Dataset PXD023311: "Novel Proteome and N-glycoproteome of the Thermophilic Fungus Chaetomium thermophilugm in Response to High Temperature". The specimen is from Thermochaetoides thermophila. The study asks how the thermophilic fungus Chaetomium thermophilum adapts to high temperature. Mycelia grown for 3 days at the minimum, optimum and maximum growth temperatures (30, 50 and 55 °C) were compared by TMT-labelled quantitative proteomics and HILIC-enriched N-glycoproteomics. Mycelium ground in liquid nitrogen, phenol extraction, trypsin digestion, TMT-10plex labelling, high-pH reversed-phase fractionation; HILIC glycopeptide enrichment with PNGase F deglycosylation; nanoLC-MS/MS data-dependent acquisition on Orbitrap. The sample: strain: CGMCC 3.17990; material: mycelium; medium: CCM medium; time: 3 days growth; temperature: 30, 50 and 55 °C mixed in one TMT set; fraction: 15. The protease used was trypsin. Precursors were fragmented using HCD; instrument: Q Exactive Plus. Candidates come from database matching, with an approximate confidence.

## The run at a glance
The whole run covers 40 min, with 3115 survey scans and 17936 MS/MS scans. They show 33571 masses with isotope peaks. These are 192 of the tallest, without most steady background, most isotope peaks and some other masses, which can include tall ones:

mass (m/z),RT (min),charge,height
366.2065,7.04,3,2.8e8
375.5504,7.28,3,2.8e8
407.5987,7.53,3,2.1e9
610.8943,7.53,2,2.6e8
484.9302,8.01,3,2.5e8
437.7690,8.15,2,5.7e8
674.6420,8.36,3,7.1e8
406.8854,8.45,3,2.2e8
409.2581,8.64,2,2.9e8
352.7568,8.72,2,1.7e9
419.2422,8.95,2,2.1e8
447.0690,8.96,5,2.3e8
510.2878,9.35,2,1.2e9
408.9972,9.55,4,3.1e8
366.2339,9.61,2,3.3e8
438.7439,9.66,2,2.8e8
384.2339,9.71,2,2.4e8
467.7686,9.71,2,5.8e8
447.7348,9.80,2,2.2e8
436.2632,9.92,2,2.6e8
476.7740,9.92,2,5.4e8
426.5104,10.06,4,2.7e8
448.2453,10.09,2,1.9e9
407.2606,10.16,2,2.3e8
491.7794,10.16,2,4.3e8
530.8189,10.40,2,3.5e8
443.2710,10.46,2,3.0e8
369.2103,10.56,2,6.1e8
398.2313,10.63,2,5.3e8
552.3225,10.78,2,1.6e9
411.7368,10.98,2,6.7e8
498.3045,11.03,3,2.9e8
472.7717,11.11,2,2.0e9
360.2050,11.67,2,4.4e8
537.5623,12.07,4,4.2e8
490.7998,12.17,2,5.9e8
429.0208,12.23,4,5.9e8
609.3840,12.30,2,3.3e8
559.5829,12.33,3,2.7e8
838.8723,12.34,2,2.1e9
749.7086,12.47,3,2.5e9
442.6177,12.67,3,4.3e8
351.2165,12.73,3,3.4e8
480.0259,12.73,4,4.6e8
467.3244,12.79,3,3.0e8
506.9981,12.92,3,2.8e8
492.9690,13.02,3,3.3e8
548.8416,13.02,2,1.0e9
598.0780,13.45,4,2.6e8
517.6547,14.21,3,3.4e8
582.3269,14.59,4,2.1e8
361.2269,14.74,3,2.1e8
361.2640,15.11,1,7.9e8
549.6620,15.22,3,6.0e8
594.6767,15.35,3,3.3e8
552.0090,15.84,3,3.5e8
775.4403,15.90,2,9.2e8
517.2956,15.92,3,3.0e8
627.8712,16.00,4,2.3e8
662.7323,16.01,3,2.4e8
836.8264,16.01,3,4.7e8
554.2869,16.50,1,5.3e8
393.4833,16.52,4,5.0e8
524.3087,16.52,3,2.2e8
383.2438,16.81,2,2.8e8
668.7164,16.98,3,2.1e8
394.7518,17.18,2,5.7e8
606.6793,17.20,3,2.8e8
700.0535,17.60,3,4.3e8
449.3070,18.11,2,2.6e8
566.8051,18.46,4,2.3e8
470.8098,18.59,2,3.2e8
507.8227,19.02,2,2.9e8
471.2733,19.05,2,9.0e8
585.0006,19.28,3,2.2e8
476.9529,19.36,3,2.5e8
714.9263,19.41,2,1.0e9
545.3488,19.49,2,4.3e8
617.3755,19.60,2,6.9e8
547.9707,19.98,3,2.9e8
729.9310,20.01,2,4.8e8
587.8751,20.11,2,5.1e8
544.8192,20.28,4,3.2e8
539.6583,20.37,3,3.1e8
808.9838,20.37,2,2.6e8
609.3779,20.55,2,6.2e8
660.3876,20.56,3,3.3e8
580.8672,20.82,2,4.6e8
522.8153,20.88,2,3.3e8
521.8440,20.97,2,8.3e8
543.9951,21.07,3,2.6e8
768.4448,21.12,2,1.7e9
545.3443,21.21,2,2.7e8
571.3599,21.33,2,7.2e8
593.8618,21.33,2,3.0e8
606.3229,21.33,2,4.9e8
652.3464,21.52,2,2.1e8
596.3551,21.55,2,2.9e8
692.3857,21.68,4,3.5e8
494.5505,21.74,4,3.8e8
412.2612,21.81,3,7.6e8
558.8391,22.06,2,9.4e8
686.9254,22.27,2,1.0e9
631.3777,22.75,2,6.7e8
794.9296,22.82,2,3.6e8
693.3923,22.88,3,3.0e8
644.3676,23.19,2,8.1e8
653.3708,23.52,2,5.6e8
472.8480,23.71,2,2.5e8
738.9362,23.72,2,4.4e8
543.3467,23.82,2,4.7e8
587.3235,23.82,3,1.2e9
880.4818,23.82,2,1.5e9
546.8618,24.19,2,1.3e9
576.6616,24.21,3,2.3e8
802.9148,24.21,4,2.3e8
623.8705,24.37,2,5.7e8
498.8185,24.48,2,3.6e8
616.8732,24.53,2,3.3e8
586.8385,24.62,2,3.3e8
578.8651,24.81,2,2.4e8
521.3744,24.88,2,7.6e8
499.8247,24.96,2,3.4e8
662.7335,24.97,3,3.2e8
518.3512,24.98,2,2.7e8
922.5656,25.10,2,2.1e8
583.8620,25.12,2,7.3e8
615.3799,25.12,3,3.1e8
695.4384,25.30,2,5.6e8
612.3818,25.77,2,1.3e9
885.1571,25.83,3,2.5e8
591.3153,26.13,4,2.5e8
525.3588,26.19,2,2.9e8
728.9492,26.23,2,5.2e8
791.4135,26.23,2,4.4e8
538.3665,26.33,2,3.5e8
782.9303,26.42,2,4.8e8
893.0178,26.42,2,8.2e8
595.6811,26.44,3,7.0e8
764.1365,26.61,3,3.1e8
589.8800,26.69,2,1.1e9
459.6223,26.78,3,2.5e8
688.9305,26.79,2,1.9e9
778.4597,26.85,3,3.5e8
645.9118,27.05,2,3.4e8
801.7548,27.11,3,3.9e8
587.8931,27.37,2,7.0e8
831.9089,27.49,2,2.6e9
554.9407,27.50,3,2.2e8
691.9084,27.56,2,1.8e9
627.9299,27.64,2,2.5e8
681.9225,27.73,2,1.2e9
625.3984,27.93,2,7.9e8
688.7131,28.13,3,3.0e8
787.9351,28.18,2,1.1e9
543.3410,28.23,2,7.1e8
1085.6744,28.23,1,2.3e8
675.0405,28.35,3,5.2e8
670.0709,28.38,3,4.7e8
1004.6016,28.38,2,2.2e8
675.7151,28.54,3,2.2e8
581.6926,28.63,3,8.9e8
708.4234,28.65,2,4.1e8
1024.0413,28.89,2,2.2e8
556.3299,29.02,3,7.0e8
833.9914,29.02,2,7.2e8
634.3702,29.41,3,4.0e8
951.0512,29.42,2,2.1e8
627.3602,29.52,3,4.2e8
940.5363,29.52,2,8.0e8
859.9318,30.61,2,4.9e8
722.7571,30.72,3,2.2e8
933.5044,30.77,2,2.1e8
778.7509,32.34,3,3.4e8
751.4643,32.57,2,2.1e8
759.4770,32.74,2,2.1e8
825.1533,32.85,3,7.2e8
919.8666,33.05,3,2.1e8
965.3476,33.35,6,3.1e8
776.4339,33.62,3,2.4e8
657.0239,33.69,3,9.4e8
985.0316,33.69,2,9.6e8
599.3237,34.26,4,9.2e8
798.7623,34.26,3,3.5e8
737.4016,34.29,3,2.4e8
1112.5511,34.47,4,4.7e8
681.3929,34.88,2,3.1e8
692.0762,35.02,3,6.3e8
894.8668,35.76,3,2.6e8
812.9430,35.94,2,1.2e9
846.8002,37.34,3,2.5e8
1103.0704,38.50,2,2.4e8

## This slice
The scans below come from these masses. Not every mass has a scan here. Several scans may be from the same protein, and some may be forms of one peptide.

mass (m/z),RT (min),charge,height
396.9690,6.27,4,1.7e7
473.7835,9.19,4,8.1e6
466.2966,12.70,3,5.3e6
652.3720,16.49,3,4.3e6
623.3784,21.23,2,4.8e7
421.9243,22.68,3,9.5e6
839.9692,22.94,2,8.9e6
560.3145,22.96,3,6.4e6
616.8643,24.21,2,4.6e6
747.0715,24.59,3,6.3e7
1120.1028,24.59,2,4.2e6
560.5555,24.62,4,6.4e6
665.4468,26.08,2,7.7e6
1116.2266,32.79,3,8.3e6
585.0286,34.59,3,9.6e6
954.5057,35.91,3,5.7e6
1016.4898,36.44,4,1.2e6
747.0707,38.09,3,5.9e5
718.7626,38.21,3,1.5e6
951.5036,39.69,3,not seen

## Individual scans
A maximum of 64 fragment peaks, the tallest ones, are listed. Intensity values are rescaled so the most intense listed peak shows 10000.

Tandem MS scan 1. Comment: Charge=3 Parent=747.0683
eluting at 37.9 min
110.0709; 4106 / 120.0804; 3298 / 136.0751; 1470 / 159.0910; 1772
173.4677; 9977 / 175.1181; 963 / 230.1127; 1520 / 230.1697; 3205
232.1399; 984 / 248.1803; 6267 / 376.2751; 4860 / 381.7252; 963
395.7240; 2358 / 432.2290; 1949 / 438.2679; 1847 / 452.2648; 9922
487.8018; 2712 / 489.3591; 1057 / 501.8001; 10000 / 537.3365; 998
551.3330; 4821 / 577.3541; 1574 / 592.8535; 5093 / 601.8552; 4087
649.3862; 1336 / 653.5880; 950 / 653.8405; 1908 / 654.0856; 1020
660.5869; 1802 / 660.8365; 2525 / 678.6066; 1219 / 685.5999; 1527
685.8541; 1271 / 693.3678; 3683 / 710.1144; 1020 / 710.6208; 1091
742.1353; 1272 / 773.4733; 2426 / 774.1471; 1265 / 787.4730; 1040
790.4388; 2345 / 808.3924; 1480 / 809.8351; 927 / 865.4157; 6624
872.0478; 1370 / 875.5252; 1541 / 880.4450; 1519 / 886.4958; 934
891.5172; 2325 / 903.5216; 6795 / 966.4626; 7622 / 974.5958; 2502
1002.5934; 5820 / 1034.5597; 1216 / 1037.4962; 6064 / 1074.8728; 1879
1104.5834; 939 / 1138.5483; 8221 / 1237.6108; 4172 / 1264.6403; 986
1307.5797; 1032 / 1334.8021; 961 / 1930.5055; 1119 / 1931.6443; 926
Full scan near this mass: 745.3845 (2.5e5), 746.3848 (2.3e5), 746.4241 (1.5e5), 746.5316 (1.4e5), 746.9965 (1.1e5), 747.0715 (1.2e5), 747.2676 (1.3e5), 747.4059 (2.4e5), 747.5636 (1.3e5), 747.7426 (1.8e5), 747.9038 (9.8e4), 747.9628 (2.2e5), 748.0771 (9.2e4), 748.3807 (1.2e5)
Fragment ions:
y1 175.12
y2 232.14
y6 693.37
y7 808.39
y8 865.42
y9 966.46
y10 1037.50
y11 1138.55
y12 1237.61
b5 790.44
b5++ 395.72
b6 903.52
b6++ 452.26
b7 1002.59
b7++ 501.80
b8++ 551.33
b9++ 601.86
b6-NH3 886.50
b9-H2O++ 592.85
a6 875.53
a7 974.60
int ATG 230.11
imm F 120.08
tag ion 230.17
Possible identities:
1. [TMT6plex]-RGEAFLVVTATGDNTFVGR (99%)

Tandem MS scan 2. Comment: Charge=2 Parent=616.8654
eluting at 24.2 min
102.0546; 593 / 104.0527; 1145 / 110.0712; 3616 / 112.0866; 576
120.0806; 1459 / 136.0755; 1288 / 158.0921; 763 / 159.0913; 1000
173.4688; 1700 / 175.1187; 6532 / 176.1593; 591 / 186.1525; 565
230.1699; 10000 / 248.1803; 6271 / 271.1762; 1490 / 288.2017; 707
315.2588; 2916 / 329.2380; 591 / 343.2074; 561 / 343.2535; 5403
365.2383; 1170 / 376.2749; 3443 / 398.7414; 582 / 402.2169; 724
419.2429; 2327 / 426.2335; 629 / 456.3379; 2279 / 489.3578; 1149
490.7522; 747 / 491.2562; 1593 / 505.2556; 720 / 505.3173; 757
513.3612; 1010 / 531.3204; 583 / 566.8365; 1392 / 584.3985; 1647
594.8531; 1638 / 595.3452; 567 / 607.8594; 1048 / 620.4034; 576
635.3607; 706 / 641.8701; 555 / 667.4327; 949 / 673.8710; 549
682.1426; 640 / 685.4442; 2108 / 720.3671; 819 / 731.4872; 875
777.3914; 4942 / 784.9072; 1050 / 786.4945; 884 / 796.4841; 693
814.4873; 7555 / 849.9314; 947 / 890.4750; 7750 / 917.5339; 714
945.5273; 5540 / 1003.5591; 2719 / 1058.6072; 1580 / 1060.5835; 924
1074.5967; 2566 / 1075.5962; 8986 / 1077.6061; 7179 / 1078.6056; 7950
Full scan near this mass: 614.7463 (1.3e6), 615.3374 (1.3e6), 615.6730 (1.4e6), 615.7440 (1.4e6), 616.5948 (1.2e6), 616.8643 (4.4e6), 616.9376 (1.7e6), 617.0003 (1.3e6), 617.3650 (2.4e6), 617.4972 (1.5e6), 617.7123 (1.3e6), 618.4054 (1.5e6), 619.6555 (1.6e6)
Fragment ions:
y1 175.12
y2 288.20
y3 419.24
y6 720.37
y7 777.39
y8 890.48
b1 343.25
b2 456.34
b3 513.36
b4 584.40
b5 685.44
b6 814.49
b7 945.53
b8 1058.61
y1-NH3 158.09
y2-NH3 271.18
y3-NH3 402.22
b5-H2O 667.43
a1 315.26
a6 786.49
a7 917.53
prec-H2O++ 607.86
imm E 102.05
imm M 104.05
imm R-NH3 112.09
tag ion 230.17
Possible identities:
1. [TMT6plex]-LIGATEMIR (99%)

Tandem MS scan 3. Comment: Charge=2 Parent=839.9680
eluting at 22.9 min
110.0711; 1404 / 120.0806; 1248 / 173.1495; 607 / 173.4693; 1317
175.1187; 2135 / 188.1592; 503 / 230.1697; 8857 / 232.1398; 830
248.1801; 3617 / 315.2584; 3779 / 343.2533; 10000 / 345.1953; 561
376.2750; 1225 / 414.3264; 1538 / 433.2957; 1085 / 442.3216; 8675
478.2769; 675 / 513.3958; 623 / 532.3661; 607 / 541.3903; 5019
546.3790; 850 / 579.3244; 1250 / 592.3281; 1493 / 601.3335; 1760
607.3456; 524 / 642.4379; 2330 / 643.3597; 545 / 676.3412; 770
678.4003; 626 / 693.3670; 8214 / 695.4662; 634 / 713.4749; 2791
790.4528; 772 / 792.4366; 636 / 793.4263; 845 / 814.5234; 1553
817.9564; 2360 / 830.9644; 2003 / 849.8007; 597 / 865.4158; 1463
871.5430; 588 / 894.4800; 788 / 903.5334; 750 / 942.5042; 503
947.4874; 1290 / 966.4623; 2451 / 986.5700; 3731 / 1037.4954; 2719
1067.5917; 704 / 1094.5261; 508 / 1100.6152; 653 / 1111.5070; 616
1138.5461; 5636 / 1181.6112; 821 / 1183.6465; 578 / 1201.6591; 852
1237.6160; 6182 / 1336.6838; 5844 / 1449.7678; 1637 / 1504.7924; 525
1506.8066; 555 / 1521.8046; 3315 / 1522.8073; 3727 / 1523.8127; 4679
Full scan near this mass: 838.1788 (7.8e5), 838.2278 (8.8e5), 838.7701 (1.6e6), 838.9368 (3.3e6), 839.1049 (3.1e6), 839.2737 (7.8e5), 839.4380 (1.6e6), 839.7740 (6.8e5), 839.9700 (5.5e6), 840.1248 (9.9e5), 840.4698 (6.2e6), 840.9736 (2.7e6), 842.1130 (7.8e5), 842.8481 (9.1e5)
Against scan 1, the neutral mass is about 560.26 Da lighter. Shared peaks include that scan's y1, y2, y6, y8, y9, y10, y11 and y12. Shifted by that mass: scan 1's b6 to 343.25 (b1 here), b7 to 442.32 (b2 here).
Fragment ions:
y1 175.12
y2 232.14
y4 478.28
y5 579.32
y6 693.37
y8 865.42
y9 966.46
y10 1037.50
y11 1138.55
y12 1237.62
y13 1336.68
b1 343.25
b2 442.32
b3 541.39
b4 642.44
b5 713.47
b6 814.52
b7 871.54
b8 986.57
b9 1100.62
b10 1201.66
y6-NH3 676.34
b5-H2O 695.47
b10-H2O 1183.65
a1 315.26
a2 414.33
a3 513.40
prec-H2O++ 830.96
imm F 120.08
tag ion 230.17
Possible identities:
1. [TMT6plex]-LVVTATGDNTFVGR (99%)

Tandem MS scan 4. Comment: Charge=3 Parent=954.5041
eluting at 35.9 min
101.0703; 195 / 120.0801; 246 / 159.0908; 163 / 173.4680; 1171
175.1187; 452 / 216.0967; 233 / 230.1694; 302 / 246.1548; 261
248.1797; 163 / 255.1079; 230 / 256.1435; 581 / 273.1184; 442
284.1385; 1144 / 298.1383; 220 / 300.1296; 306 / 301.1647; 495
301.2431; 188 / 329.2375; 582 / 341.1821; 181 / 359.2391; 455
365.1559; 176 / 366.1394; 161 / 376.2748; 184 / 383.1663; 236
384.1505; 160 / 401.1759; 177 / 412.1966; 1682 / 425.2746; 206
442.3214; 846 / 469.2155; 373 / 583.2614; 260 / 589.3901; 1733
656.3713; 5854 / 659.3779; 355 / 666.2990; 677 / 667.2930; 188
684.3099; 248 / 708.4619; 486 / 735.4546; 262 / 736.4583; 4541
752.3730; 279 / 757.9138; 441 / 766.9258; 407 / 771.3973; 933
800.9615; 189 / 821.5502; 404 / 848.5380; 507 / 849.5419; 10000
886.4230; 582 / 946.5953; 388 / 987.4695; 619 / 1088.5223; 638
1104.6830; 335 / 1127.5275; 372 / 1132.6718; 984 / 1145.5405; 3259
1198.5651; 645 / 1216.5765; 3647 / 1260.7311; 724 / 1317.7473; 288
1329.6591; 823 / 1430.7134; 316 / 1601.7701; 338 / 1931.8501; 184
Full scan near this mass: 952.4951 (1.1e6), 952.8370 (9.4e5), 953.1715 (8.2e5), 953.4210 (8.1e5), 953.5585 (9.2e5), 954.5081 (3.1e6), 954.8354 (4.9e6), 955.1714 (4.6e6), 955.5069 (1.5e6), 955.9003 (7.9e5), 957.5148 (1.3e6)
Fragment ions:
y1 175.12
y2 246.15
y3 359.24
y6 656.37
y7 771.40
y8 886.42
y9 987.47
y10 1088.52
y11 1145.54
y12 1216.58
y13 1329.66
y14 1430.71
y16 1601.77
b1 329.24
b2 442.32
b3 589.39
b4 736.46
b5 849.54
b6 946.60
b7 1132.67
b8 1260.73
b9 1317.75
y11-H2O 1127.53
y12-H2O 1198.57
a1 301.24
a4 708.46
a5 821.55
a7 1104.68
int NT 216.10
int GNT-H2O 255.11
int PW-CO 256.14
int GNT 273.12
int PW 284.14
int PAE 298.14
int QGN 300.13
int QGNT 401.18
int PWQ 412.20
int PWQG 469.22
int PWQGN 583.26
int PWQGNT 684.31
imm Q 101.07
imm F 120.08
imm W 159.09
tag ion 230.17
Possible identities:
1. [TMT6plex]-VIFFLPWQGNTIAGTTDDPAELAR (99%)

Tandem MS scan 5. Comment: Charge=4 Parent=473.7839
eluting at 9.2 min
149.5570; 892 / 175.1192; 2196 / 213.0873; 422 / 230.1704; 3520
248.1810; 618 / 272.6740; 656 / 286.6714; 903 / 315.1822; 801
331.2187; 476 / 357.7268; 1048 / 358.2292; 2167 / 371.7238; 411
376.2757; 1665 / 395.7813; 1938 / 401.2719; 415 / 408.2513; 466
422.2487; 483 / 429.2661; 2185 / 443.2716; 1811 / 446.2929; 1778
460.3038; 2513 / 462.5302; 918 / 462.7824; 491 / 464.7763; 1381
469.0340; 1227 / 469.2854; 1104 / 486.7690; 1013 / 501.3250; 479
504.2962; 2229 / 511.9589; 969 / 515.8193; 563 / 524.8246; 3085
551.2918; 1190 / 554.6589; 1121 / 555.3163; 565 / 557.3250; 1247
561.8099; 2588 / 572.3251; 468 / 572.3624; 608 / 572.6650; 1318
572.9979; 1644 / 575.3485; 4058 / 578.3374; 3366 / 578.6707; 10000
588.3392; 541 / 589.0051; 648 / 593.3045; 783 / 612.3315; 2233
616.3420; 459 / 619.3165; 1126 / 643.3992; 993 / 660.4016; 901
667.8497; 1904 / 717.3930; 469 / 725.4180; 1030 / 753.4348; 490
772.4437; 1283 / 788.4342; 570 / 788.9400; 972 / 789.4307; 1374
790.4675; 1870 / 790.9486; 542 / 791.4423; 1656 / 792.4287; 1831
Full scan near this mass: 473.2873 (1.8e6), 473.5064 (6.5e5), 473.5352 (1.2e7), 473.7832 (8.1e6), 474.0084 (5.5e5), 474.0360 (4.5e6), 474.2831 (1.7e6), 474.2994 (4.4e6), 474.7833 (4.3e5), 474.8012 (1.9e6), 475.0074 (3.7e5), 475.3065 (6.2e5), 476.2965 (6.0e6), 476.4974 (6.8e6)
Fragment ions:
y1 376.28
y3++ 395.78
y4++ 460.30
y5++ 524.82
y6++ 575.35
y8++ 660.40
y10++ 753.43
b3++ 286.67
b4++ 315.18
b5++ 371.72
b6++ 422.25
b7++ 486.77
b8++ 551.29
y5-H2O++ 515.82
b4-NH3 612.33
b5-NH3 725.42
prec-H2O++++ 469.03
tag ion 230.17
prec-H2O++++ isotope 469.29
Possible identities:
1. [TMT6plex]-RGEGLTEEGK[TMT6plex]K[TMT6plex] selected as M+1 (99%)

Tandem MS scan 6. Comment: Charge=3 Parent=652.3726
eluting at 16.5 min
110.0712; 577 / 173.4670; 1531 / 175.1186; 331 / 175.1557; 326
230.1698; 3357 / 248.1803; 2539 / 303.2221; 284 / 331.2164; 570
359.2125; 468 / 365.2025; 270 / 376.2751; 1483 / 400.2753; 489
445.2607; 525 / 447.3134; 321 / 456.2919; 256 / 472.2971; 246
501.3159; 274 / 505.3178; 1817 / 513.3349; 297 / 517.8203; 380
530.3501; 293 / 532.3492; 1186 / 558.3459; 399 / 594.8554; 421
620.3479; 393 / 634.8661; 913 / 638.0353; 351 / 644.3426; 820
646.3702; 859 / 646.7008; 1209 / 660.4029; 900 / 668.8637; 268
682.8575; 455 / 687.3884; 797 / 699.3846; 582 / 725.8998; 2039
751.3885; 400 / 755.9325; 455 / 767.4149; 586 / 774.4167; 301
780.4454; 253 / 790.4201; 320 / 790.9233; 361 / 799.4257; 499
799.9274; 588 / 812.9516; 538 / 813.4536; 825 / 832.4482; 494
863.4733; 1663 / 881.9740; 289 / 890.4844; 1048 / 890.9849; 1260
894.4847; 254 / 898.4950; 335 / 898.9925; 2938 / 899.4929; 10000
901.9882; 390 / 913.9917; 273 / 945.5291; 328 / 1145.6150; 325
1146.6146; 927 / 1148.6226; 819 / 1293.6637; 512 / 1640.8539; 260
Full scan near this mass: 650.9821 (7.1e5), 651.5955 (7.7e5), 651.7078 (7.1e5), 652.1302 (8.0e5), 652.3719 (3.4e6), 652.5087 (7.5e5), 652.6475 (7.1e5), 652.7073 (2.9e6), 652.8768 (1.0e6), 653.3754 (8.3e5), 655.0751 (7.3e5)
Fragment ions:
y1 376.28
y2 505.32
y3 620.35
y4 767.41
y7++ 634.87
y8++ 699.38
y9++ 755.93
y10++ 812.95
b1 331.22
b2 445.26
b3 558.35
b4 687.39
b5 774.42
b7++ 594.86
b9++ 725.90
b10++ 790.42
a1 303.22
a3 530.35
prec-H2O+++ 646.37
prec-NH3+++ 646.70
tag ion 230.17
b10++ isotope 790.92
y10++ isotope 813.45
Possible identities:
1. [TMT6plex]-TNIESGK[TMT6plex]FDEK[TMT6plex] (99%)

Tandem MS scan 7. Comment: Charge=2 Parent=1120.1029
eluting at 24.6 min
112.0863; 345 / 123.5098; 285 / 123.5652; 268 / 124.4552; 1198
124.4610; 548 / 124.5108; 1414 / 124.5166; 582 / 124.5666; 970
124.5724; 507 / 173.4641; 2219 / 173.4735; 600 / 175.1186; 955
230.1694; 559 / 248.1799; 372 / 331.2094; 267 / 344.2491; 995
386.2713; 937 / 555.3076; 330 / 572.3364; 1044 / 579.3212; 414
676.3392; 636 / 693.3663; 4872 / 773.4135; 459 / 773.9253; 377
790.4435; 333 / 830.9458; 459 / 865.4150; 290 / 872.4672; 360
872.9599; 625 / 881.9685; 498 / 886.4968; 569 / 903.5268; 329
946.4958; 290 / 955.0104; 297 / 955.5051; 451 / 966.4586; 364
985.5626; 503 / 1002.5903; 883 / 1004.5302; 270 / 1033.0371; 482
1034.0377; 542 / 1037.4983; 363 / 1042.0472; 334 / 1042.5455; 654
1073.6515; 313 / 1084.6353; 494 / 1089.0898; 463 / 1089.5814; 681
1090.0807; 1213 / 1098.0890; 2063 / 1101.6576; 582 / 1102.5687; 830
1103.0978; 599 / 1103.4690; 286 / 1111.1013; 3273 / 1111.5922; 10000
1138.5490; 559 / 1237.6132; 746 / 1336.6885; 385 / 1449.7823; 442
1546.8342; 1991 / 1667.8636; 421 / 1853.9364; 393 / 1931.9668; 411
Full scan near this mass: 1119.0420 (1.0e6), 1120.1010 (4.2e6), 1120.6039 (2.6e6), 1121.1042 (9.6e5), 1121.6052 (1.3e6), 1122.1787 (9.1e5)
The same neutral mass as scan 1, at another charge, but 13 min earlier. Recurring here: scan 1's b7, y1, y6, y8, y9, y10, y11 and y12.
Fragment ions:
y1 175.12
y3 331.21
y5 579.32
y6 693.37
y8 865.42
y9 966.46
y10 1037.50
y11 1138.55
y12 1237.61
y13 1336.69
y14 1449.78
y16 1667.86
y18 1853.94
b1 386.27
b3 572.34
b5 790.44
b6 903.53
b7 1002.59
b8 1101.66
b13 1546.83
b13++ 773.93
b14++ 830.95
b16++ 955.01
b17++ 1004.53
b18++ 1033.04
y6-NH3 676.34
b3-NH3 555.31
b5-NH3 773.41
b6-NH3 886.50
b7-NH3 985.56
b8-NH3 1084.64
b15-H2O++ 872.47
b15-NH3++ 872.96
b16-NH3++ 946.50
prec-H2O++ 1111.10
prec-NH3++ 1111.59
imm R-NH3 112.09
tag ion 230.17
b16++ isotope 955.51
Possible identities:
1. [TMT6plex]-RGEAFLVVTATGDNTFVGR (99%)

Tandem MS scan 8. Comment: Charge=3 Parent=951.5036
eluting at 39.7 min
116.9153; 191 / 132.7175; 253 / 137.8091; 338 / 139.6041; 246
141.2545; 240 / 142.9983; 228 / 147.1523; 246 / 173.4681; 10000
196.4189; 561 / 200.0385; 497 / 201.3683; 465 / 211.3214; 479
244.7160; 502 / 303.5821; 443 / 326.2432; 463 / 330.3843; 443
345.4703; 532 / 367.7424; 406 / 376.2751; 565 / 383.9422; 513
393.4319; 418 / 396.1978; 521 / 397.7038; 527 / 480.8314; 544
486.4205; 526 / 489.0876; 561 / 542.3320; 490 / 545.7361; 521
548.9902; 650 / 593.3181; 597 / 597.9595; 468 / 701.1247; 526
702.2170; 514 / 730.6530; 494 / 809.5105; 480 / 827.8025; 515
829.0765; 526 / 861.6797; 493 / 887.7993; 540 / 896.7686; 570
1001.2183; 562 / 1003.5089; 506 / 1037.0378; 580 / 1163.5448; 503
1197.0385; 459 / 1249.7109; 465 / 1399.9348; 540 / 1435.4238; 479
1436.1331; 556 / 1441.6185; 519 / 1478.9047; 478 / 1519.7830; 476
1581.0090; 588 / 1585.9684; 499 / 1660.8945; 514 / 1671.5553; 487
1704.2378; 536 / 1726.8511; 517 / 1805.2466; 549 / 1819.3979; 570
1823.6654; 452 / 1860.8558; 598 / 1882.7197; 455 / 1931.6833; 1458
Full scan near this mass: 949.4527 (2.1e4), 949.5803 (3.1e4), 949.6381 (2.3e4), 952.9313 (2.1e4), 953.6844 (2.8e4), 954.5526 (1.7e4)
Fragment ions: none made
Possible identities: no reliable match

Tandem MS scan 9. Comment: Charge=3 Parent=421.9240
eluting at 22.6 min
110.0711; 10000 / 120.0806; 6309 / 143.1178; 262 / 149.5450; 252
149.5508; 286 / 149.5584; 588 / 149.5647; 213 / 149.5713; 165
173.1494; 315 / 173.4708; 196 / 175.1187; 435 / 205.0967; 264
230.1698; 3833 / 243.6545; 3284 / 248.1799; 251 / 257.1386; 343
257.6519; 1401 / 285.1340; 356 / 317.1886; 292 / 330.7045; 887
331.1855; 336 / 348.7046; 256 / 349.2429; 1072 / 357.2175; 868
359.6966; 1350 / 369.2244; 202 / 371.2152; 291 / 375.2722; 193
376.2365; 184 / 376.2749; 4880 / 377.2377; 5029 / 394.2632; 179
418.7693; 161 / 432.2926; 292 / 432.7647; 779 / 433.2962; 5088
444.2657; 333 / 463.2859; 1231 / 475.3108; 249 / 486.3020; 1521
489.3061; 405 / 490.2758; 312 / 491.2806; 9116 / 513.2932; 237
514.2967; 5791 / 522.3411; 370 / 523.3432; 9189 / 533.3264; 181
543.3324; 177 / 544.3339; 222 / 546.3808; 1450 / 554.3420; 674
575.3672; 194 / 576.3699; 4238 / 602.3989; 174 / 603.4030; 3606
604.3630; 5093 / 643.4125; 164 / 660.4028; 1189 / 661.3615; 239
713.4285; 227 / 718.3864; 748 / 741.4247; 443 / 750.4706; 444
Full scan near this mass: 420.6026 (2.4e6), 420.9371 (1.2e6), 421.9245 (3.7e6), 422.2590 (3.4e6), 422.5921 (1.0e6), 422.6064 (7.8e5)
Fragment ions:
y1 376.27
y2 433.30
y3 546.38
y4 603.40
y5 750.47
y6++ 444.27
b1 377.24
b2 514.30
b2++ 257.65
b3 661.36
b3++ 331.19
b4 718.39
b4++ 359.70
a1 349.24
a2 486.30
int FG 205.10
int HF-CO 257.14
int HF 285.13
imm H 110.07
imm F 120.08
tag ion 230.17
Possible identities:
1. [TMT6plex]-FHFGLGK[TMT6plex] (99%)

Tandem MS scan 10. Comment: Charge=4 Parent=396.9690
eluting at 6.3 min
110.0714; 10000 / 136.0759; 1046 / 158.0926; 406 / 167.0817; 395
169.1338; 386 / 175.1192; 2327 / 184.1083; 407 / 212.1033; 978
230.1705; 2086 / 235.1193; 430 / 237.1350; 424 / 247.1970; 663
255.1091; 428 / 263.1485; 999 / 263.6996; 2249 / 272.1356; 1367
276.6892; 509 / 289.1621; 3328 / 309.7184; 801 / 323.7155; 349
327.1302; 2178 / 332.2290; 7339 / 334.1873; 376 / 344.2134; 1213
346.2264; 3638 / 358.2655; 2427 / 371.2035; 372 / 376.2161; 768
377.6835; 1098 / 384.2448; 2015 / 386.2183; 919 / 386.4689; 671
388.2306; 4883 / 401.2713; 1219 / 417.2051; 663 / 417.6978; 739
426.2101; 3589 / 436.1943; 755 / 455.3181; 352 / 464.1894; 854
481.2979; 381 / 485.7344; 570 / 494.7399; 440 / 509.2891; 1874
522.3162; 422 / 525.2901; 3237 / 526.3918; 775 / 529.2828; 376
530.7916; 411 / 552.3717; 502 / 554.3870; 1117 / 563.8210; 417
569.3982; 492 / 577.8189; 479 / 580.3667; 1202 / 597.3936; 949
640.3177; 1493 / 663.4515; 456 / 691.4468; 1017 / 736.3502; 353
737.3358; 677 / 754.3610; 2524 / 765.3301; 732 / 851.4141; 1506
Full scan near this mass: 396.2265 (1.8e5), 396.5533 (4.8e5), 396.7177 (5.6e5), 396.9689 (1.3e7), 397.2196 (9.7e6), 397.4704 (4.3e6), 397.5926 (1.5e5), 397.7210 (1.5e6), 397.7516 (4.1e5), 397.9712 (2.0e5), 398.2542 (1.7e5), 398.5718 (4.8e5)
Fragment ions: none made
Possible identities: unidentified

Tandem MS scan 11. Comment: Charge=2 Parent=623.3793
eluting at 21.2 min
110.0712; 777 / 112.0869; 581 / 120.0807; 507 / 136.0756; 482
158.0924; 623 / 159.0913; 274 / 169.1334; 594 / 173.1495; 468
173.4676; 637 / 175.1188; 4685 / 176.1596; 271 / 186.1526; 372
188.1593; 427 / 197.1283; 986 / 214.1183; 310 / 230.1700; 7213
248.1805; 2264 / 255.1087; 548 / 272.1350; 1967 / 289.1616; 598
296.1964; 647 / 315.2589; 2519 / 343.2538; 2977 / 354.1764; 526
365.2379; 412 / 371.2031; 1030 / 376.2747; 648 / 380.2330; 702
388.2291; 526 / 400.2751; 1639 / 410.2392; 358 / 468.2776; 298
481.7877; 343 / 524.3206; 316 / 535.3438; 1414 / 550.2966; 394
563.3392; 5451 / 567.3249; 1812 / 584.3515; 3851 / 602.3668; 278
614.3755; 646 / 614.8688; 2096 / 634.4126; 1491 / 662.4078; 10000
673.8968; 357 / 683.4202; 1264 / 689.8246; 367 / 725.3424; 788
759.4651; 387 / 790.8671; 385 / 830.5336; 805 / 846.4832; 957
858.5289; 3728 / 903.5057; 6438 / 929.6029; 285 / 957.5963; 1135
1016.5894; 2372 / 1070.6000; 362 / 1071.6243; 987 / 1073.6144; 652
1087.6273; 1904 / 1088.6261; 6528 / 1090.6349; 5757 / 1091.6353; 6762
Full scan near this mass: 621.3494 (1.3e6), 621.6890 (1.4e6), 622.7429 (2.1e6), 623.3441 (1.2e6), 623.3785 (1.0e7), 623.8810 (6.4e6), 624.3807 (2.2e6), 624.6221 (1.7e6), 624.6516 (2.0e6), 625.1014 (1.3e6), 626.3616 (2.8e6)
Fragment ions:
y1 175.12
y2 289.16
y3 388.23
y5 584.35
y6 683.42
y7 846.48
y8 903.51
b1 343.25
b2 400.28
b3 563.34
b4 662.41
b5 759.47
b6 858.53
b7 957.60
y1-NH3 158.09
y2-NH3 272.14
y3-NH3 371.20
y5-NH3 567.32
a1 315.26
a3 535.34
a4 634.41
a6 830.53
a7 929.60
prec-H2O++ 614.38
prec-NH3++ 614.87
int VP-CO 169.13
int VP 197.13
int VN 214.12
int VPV 296.20
int PVVN 410.24
imm R-NH3 112.09
imm Y 136.08
tag ion 230.17
Possible identities:
1. [TMT6plex]-LGYVPVVNR (99%)

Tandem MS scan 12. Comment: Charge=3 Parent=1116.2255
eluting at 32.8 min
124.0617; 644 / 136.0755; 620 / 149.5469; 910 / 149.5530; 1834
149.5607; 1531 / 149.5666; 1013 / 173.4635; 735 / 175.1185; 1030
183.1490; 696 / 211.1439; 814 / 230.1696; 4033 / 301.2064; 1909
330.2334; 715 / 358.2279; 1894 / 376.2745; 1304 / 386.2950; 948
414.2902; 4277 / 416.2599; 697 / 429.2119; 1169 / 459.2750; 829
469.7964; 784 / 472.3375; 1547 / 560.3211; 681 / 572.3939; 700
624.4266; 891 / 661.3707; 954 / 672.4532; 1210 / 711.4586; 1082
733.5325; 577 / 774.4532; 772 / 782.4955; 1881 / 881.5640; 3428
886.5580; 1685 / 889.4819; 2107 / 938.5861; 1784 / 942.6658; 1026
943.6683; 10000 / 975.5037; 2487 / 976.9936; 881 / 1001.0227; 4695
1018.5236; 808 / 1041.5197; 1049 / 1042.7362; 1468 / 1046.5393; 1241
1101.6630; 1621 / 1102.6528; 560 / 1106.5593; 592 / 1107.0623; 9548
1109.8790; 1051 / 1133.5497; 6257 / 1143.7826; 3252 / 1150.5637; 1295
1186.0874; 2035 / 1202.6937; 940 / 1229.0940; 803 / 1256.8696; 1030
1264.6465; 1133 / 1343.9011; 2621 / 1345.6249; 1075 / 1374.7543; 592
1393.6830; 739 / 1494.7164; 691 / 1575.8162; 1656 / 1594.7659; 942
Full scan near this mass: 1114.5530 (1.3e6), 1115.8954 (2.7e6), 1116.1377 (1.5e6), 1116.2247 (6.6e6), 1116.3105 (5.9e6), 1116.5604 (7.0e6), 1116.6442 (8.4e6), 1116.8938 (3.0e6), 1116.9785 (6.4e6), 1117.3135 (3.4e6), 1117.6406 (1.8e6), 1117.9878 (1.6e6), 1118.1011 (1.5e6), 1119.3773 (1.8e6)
Fragment ions:
y1 175.12
y3 416.26
y7 975.50
y8 1046.54
y10 1264.65
y11 1393.68
y14++ 1001.02
y16++ 1107.06
y18++ 1229.09
y23++ 1494.72
b1 358.23
b2 459.28
b3 560.32
b4 661.37
b5 774.45
b6 889.48
b7 1018.52
b8 1133.55
b10 1345.62
b13++ 976.99
b14++ 1041.52
b16++ 1150.56
b17++ 1186.09
a1 330.23
prec-H2O+++ 1109.88
imm Y 136.08
tag ion 230.17
Possible identities:
1. [TMT6plex]-QTTTLDEDPDSYK[TMT6plex]EFAAPFWEQLR selected as M+1 (99%)

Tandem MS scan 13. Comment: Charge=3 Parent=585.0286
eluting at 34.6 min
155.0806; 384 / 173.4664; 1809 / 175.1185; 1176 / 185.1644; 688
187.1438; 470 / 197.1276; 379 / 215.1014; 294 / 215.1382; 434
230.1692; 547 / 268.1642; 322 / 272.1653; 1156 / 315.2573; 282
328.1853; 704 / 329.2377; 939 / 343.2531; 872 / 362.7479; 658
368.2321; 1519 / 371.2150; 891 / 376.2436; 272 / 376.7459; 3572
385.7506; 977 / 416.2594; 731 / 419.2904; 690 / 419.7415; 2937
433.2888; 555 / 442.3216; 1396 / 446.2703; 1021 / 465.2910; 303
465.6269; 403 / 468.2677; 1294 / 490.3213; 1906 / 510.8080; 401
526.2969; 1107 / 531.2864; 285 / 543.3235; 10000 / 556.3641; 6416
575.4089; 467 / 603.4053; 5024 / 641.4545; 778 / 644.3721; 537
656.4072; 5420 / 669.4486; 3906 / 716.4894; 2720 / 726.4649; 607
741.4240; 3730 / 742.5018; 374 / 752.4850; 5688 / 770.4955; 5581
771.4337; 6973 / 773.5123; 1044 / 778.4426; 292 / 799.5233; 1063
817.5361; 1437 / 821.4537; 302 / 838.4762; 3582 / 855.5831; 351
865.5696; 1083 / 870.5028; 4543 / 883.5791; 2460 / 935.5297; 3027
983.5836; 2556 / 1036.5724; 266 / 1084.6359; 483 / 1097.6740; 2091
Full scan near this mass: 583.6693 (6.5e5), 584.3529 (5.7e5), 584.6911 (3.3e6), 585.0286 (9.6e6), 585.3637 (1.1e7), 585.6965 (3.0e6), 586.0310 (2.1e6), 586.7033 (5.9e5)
Fragment ions:
y1 175.12
y4 446.27
y5 543.32
y5++ 272.17
y6 656.41
y7 771.43
y8 870.50
y9 983.58
y10 1084.64
b1 329.24
b2 442.32
b3 556.36
b4 669.45
b5 770.50
b6 883.58
b8 1097.67
y5-NH3 526.30
b5-H2O 752.49
b6-H2O 865.57
a4 641.45
a5 742.50
a6 855.58
int PG 155.08
int LT-CO 187.14
int LT-H2O 197.13
int VD 215.10
int LT 215.14
int LPG 268.16
int LVD 328.19
tag ion 230.17
Possible identities:
1. [TMT6plex]-VLNLTLVDLPGLTR (99%)

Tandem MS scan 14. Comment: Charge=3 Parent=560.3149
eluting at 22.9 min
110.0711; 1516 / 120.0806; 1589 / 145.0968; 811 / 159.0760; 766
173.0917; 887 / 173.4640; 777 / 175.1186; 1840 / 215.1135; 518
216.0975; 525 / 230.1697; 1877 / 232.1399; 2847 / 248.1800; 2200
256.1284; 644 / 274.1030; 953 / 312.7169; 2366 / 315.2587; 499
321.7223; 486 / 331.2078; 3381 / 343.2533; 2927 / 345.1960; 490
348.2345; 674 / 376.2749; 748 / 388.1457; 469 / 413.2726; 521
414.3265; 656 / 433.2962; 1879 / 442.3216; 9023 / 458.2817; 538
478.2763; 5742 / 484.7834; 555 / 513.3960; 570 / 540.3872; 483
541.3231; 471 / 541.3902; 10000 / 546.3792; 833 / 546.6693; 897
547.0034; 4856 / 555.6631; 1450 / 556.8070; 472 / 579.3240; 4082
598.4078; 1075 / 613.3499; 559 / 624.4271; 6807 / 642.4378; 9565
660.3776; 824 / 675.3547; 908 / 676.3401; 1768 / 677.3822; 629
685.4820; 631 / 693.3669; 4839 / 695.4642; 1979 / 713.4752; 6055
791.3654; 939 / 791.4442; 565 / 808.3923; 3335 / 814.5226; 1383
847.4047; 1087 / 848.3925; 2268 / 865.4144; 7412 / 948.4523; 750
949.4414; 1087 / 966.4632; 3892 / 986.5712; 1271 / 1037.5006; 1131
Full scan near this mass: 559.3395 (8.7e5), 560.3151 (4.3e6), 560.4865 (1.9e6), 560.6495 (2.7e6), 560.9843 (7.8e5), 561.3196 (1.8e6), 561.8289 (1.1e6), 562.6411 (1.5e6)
Same neutral mass as scan 3, at another charge and at about the same time. The peaks in common include that scan's y1, y2, y4, y5, y6, y8, y9 and y10.
Fragment ions:
y1 175.12
y2 232.14
y3 331.21
y4 478.28
y5 579.32
y6 693.37
y7 808.39
y8 865.41
y9 966.46
y10 1037.50
b1 343.25
b2 442.32
b3 541.39
b4 642.44
b5 713.48
b6 814.52
b8 986.57
y2-NH3 215.11
y6-H2O 675.35
y6-NH3 676.34
y7-NH3 791.37
y8-H2O 847.40
y8-NH3 848.39
y9-H2O 948.45
y9-NH3 949.44
b4-H2O 624.43
b5-H2O 695.46
a1 315.26
a2 414.33
a3 513.40
a5 685.48
int TA-CO 145.10
int TG 159.08
int TA 173.09
int NT 216.10
int TGD 274.10
int TGDN 388.15
imm F 120.08
tag ion 230.17
Possible identities:
1. [TMT6plex]-LVVTATGDNTFVGR (99%)

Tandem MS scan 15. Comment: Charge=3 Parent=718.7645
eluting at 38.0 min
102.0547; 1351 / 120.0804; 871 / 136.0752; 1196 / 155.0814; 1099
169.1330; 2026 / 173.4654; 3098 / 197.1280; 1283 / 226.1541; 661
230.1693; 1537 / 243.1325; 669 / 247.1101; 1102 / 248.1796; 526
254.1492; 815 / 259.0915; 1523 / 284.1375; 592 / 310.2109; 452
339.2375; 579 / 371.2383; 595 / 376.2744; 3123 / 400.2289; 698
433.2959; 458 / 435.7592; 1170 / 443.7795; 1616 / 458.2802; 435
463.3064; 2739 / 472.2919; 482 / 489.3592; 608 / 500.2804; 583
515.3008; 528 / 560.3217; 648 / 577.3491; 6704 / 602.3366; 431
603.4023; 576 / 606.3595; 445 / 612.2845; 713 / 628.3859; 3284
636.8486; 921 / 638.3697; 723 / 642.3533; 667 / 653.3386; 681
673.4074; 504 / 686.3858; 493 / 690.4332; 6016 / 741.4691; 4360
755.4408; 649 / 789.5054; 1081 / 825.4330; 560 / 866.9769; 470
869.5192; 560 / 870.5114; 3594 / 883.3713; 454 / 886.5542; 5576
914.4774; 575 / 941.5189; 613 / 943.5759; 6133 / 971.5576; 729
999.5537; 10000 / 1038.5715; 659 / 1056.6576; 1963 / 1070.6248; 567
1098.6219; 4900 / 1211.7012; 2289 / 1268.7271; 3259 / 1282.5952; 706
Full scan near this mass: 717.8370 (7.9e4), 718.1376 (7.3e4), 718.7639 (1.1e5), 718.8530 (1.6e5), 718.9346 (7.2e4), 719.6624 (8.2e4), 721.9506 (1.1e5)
Fragment ions:
y1 376.27
y2 463.31
y3 577.35
y4 690.43
y5 789.51
y6 886.55
y6++ 443.78
y7 943.58
y7++ 472.29
y8 1056.66
b2 458.28
b3 515.30
b4 628.39
b5 741.47
b6 870.51
b7 999.55
b8 1098.62
b9 1211.70
b10 1268.73
y3-NH3 560.32
y4-NH3 673.41
y6-NH3 869.52
y12-NH3++ 755.44
a7 971.56
a8 1070.62
int GP 155.08
int PV-CO 169.13
int PV 197.13
int LE 243.13
int GPV 254.15
int EE 259.09
int PVL 310.21
imm E 102.05
tag ion 230.17
Possible identities:
1. [TMT6plex]-VEGLLEEVLGPVLNSK[TMT6plex] (99%)

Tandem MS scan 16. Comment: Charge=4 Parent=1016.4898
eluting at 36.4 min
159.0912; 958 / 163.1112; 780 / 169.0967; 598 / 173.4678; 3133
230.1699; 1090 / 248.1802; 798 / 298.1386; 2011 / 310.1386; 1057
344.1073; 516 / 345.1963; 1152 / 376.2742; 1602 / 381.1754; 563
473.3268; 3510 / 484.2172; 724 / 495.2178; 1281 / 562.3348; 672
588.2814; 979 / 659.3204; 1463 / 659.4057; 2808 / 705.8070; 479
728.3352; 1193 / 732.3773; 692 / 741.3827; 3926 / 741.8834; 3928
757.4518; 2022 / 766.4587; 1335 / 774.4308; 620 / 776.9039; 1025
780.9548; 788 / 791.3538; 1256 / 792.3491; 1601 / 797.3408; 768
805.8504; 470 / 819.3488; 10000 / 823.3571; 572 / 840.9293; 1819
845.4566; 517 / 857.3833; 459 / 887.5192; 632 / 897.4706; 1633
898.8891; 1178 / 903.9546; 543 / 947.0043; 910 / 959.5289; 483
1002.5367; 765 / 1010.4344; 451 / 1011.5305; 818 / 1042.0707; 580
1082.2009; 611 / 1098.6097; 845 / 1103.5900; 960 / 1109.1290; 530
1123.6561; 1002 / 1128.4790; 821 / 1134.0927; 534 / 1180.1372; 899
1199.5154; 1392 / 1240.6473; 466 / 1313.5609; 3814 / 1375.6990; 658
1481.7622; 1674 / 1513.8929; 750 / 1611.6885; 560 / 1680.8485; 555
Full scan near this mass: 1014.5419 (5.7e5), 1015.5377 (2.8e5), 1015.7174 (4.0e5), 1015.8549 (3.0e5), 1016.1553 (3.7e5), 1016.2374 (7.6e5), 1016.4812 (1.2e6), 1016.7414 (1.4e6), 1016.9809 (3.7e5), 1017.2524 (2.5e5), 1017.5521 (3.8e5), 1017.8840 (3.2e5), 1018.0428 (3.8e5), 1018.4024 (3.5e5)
Fragment ions:
y1 376.27
y2 473.33
y3 659.41
y4 774.43
y5 887.52
y6 1002.54
y7 1103.59
y8 1240.65
y11 1481.76
y11++ 741.38
y12++ 776.90
y14 1680.85
y14++ 840.93
y15++ 897.47
y16++ 947.00
y17++ 1011.53
b1 345.20
b4 588.28
b5 659.32
b6 819.35
b9 1128.48
b10 1199.52
b11 1313.56
y11-H2O++ 732.38
a6 791.35
int PA 169.10
int PAE 298.14
int PPD 310.14
int PPDA 381.18
int PAEW 484.22
int PPDAN 495.22
imm W 159.09
tag ion 230.17
y11++ isotope 741.88
Possible identities:
1. [TMT6plex]-N[Deamidated]GADAC[Carbamidomethyl]PPDANPAEWMLEVIGAAPGSHTDIDWPK[TMT6plex] selected as M+1 (90%)

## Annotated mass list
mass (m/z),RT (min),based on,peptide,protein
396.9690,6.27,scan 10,unlabelled,-
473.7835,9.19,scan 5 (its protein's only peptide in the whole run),[TMT6plex]-RGEGLTEEGK[TMT6plex]K[TMT6plex] selected as M+1,Serine/threonine-protein phosphatase 2A activator (G0SAI0) (rests on one peptide)
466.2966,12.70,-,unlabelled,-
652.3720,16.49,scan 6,[TMT6plex]-TNIESGK[TMT6plex]FDEK[TMT6plex],Plasma membrane ATPase (G0S027)
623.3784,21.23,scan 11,[TMT6plex]-LGYVPVVNR,Vacuolar protein sorting-associated protein 1 (G0SFF0)
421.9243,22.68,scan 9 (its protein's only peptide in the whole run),[TMT6plex]-FHFGLGK[TMT6plex],Ubiquitin carboxyl-terminal hydrolase (G0SCD8) (rests on one peptide)
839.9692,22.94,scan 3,[TMT6plex]-LVVTATGDNTFVGR,Plasma membrane ATPase (G0S027)
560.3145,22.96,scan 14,[TMT6plex]-LVVTATGDNTFVGR,Plasma membrane ATPase (G0S027)
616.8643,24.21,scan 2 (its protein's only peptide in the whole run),[TMT6plex]-LIGATEMIR,Vacuolar protein sorting-associated protein 51 homolog (G0S2E3) (rests on one peptide)
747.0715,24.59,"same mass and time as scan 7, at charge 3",[TMT6plex]-RGEAFLVVTATGDNTFVGR,Plasma membrane ATPase (G0S027)
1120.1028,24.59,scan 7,[TMT6plex]-RGEAFLVVTATGDNTFVGR,Plasma membrane ATPase (G0S027)
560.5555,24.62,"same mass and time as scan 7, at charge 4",[TMT6plex]-RGEAFLVVTATGDNTFVGR,Plasma membrane ATPase (G0S027)
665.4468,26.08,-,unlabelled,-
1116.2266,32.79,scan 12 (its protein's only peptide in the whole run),[TMT6plex]-QTTTLDEDPDSYK[TMT6plex]EFAAPFWEQLR selected as M+1,Putative ATP-binding cassette (ABC) transporter protein (G0S9N5) (rests on one peptide)
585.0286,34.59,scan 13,[TMT6plex]-VLNLTLVDLPGLTR,Vacuolar protein sorting-associated protein 1 (G0SFF0)
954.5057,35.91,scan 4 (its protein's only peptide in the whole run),[TMT6plex]-VIFFLPWQGNTIAGTTDDPAELAR,glycerol-3-phosphate dehydrogenase (G0RZ04) (rests on one peptide)
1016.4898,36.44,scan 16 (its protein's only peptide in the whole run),[TMT6plex]-N[Deamidated]GADAC[Carbamidomethyl]PPDANPAEWMLEVIGAAPGSHTDIDWPK[TMT6plex] selected as M+1,Putative ATP-binding cassette (ABC) transporter protein (G0S9N5) (rests on one peptide)
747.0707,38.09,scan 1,[TMT6plex]-RGEAFLVVTATGDNTFVGR,Plasma membrane ATPase (G0S027)
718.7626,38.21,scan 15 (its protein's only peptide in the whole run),[TMT6plex]-VEGLLEEVLGPVLNSK[TMT6plex],Serine/threonine-protein phosphatase 2A activator (G0SAI0) (rests on one peptide)
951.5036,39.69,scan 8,unlabelled,-

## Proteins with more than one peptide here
- Scans 1, 3, 6, 7 and 14: 3 peptides of Plasma membrane ATPase (CTHT_0008510, G0S027, Chaetomium thermophilum). These scans cover residues 14-24 and 250-268 of its 917 residues.
- Scans 5 and 15: 2 peptides of Serine/threonine-protein phosphatase 2A activator (CTHT_0042360, G0SAI0, Chaetomium thermophilum). These scans cover residues 178-204 of its 644 residues.
- Scans 11 and 13: 2 peptides of Vacuolar protein sorting-associated protein 1 (CTHT_0061810, G0SFF0, Chaetomium thermophilum). These scans cover residues 163-176 and 263-271 of its 698 residues.
- Scans 12 and 16: 2 peptides of Putative ATP-binding cassette (ABC) transporter protein (CTHT_0046530, G0S9N5, Chaetomium thermophilum). These scans cover residues 1148-1181 and 1205-1228 of its 1552 residues.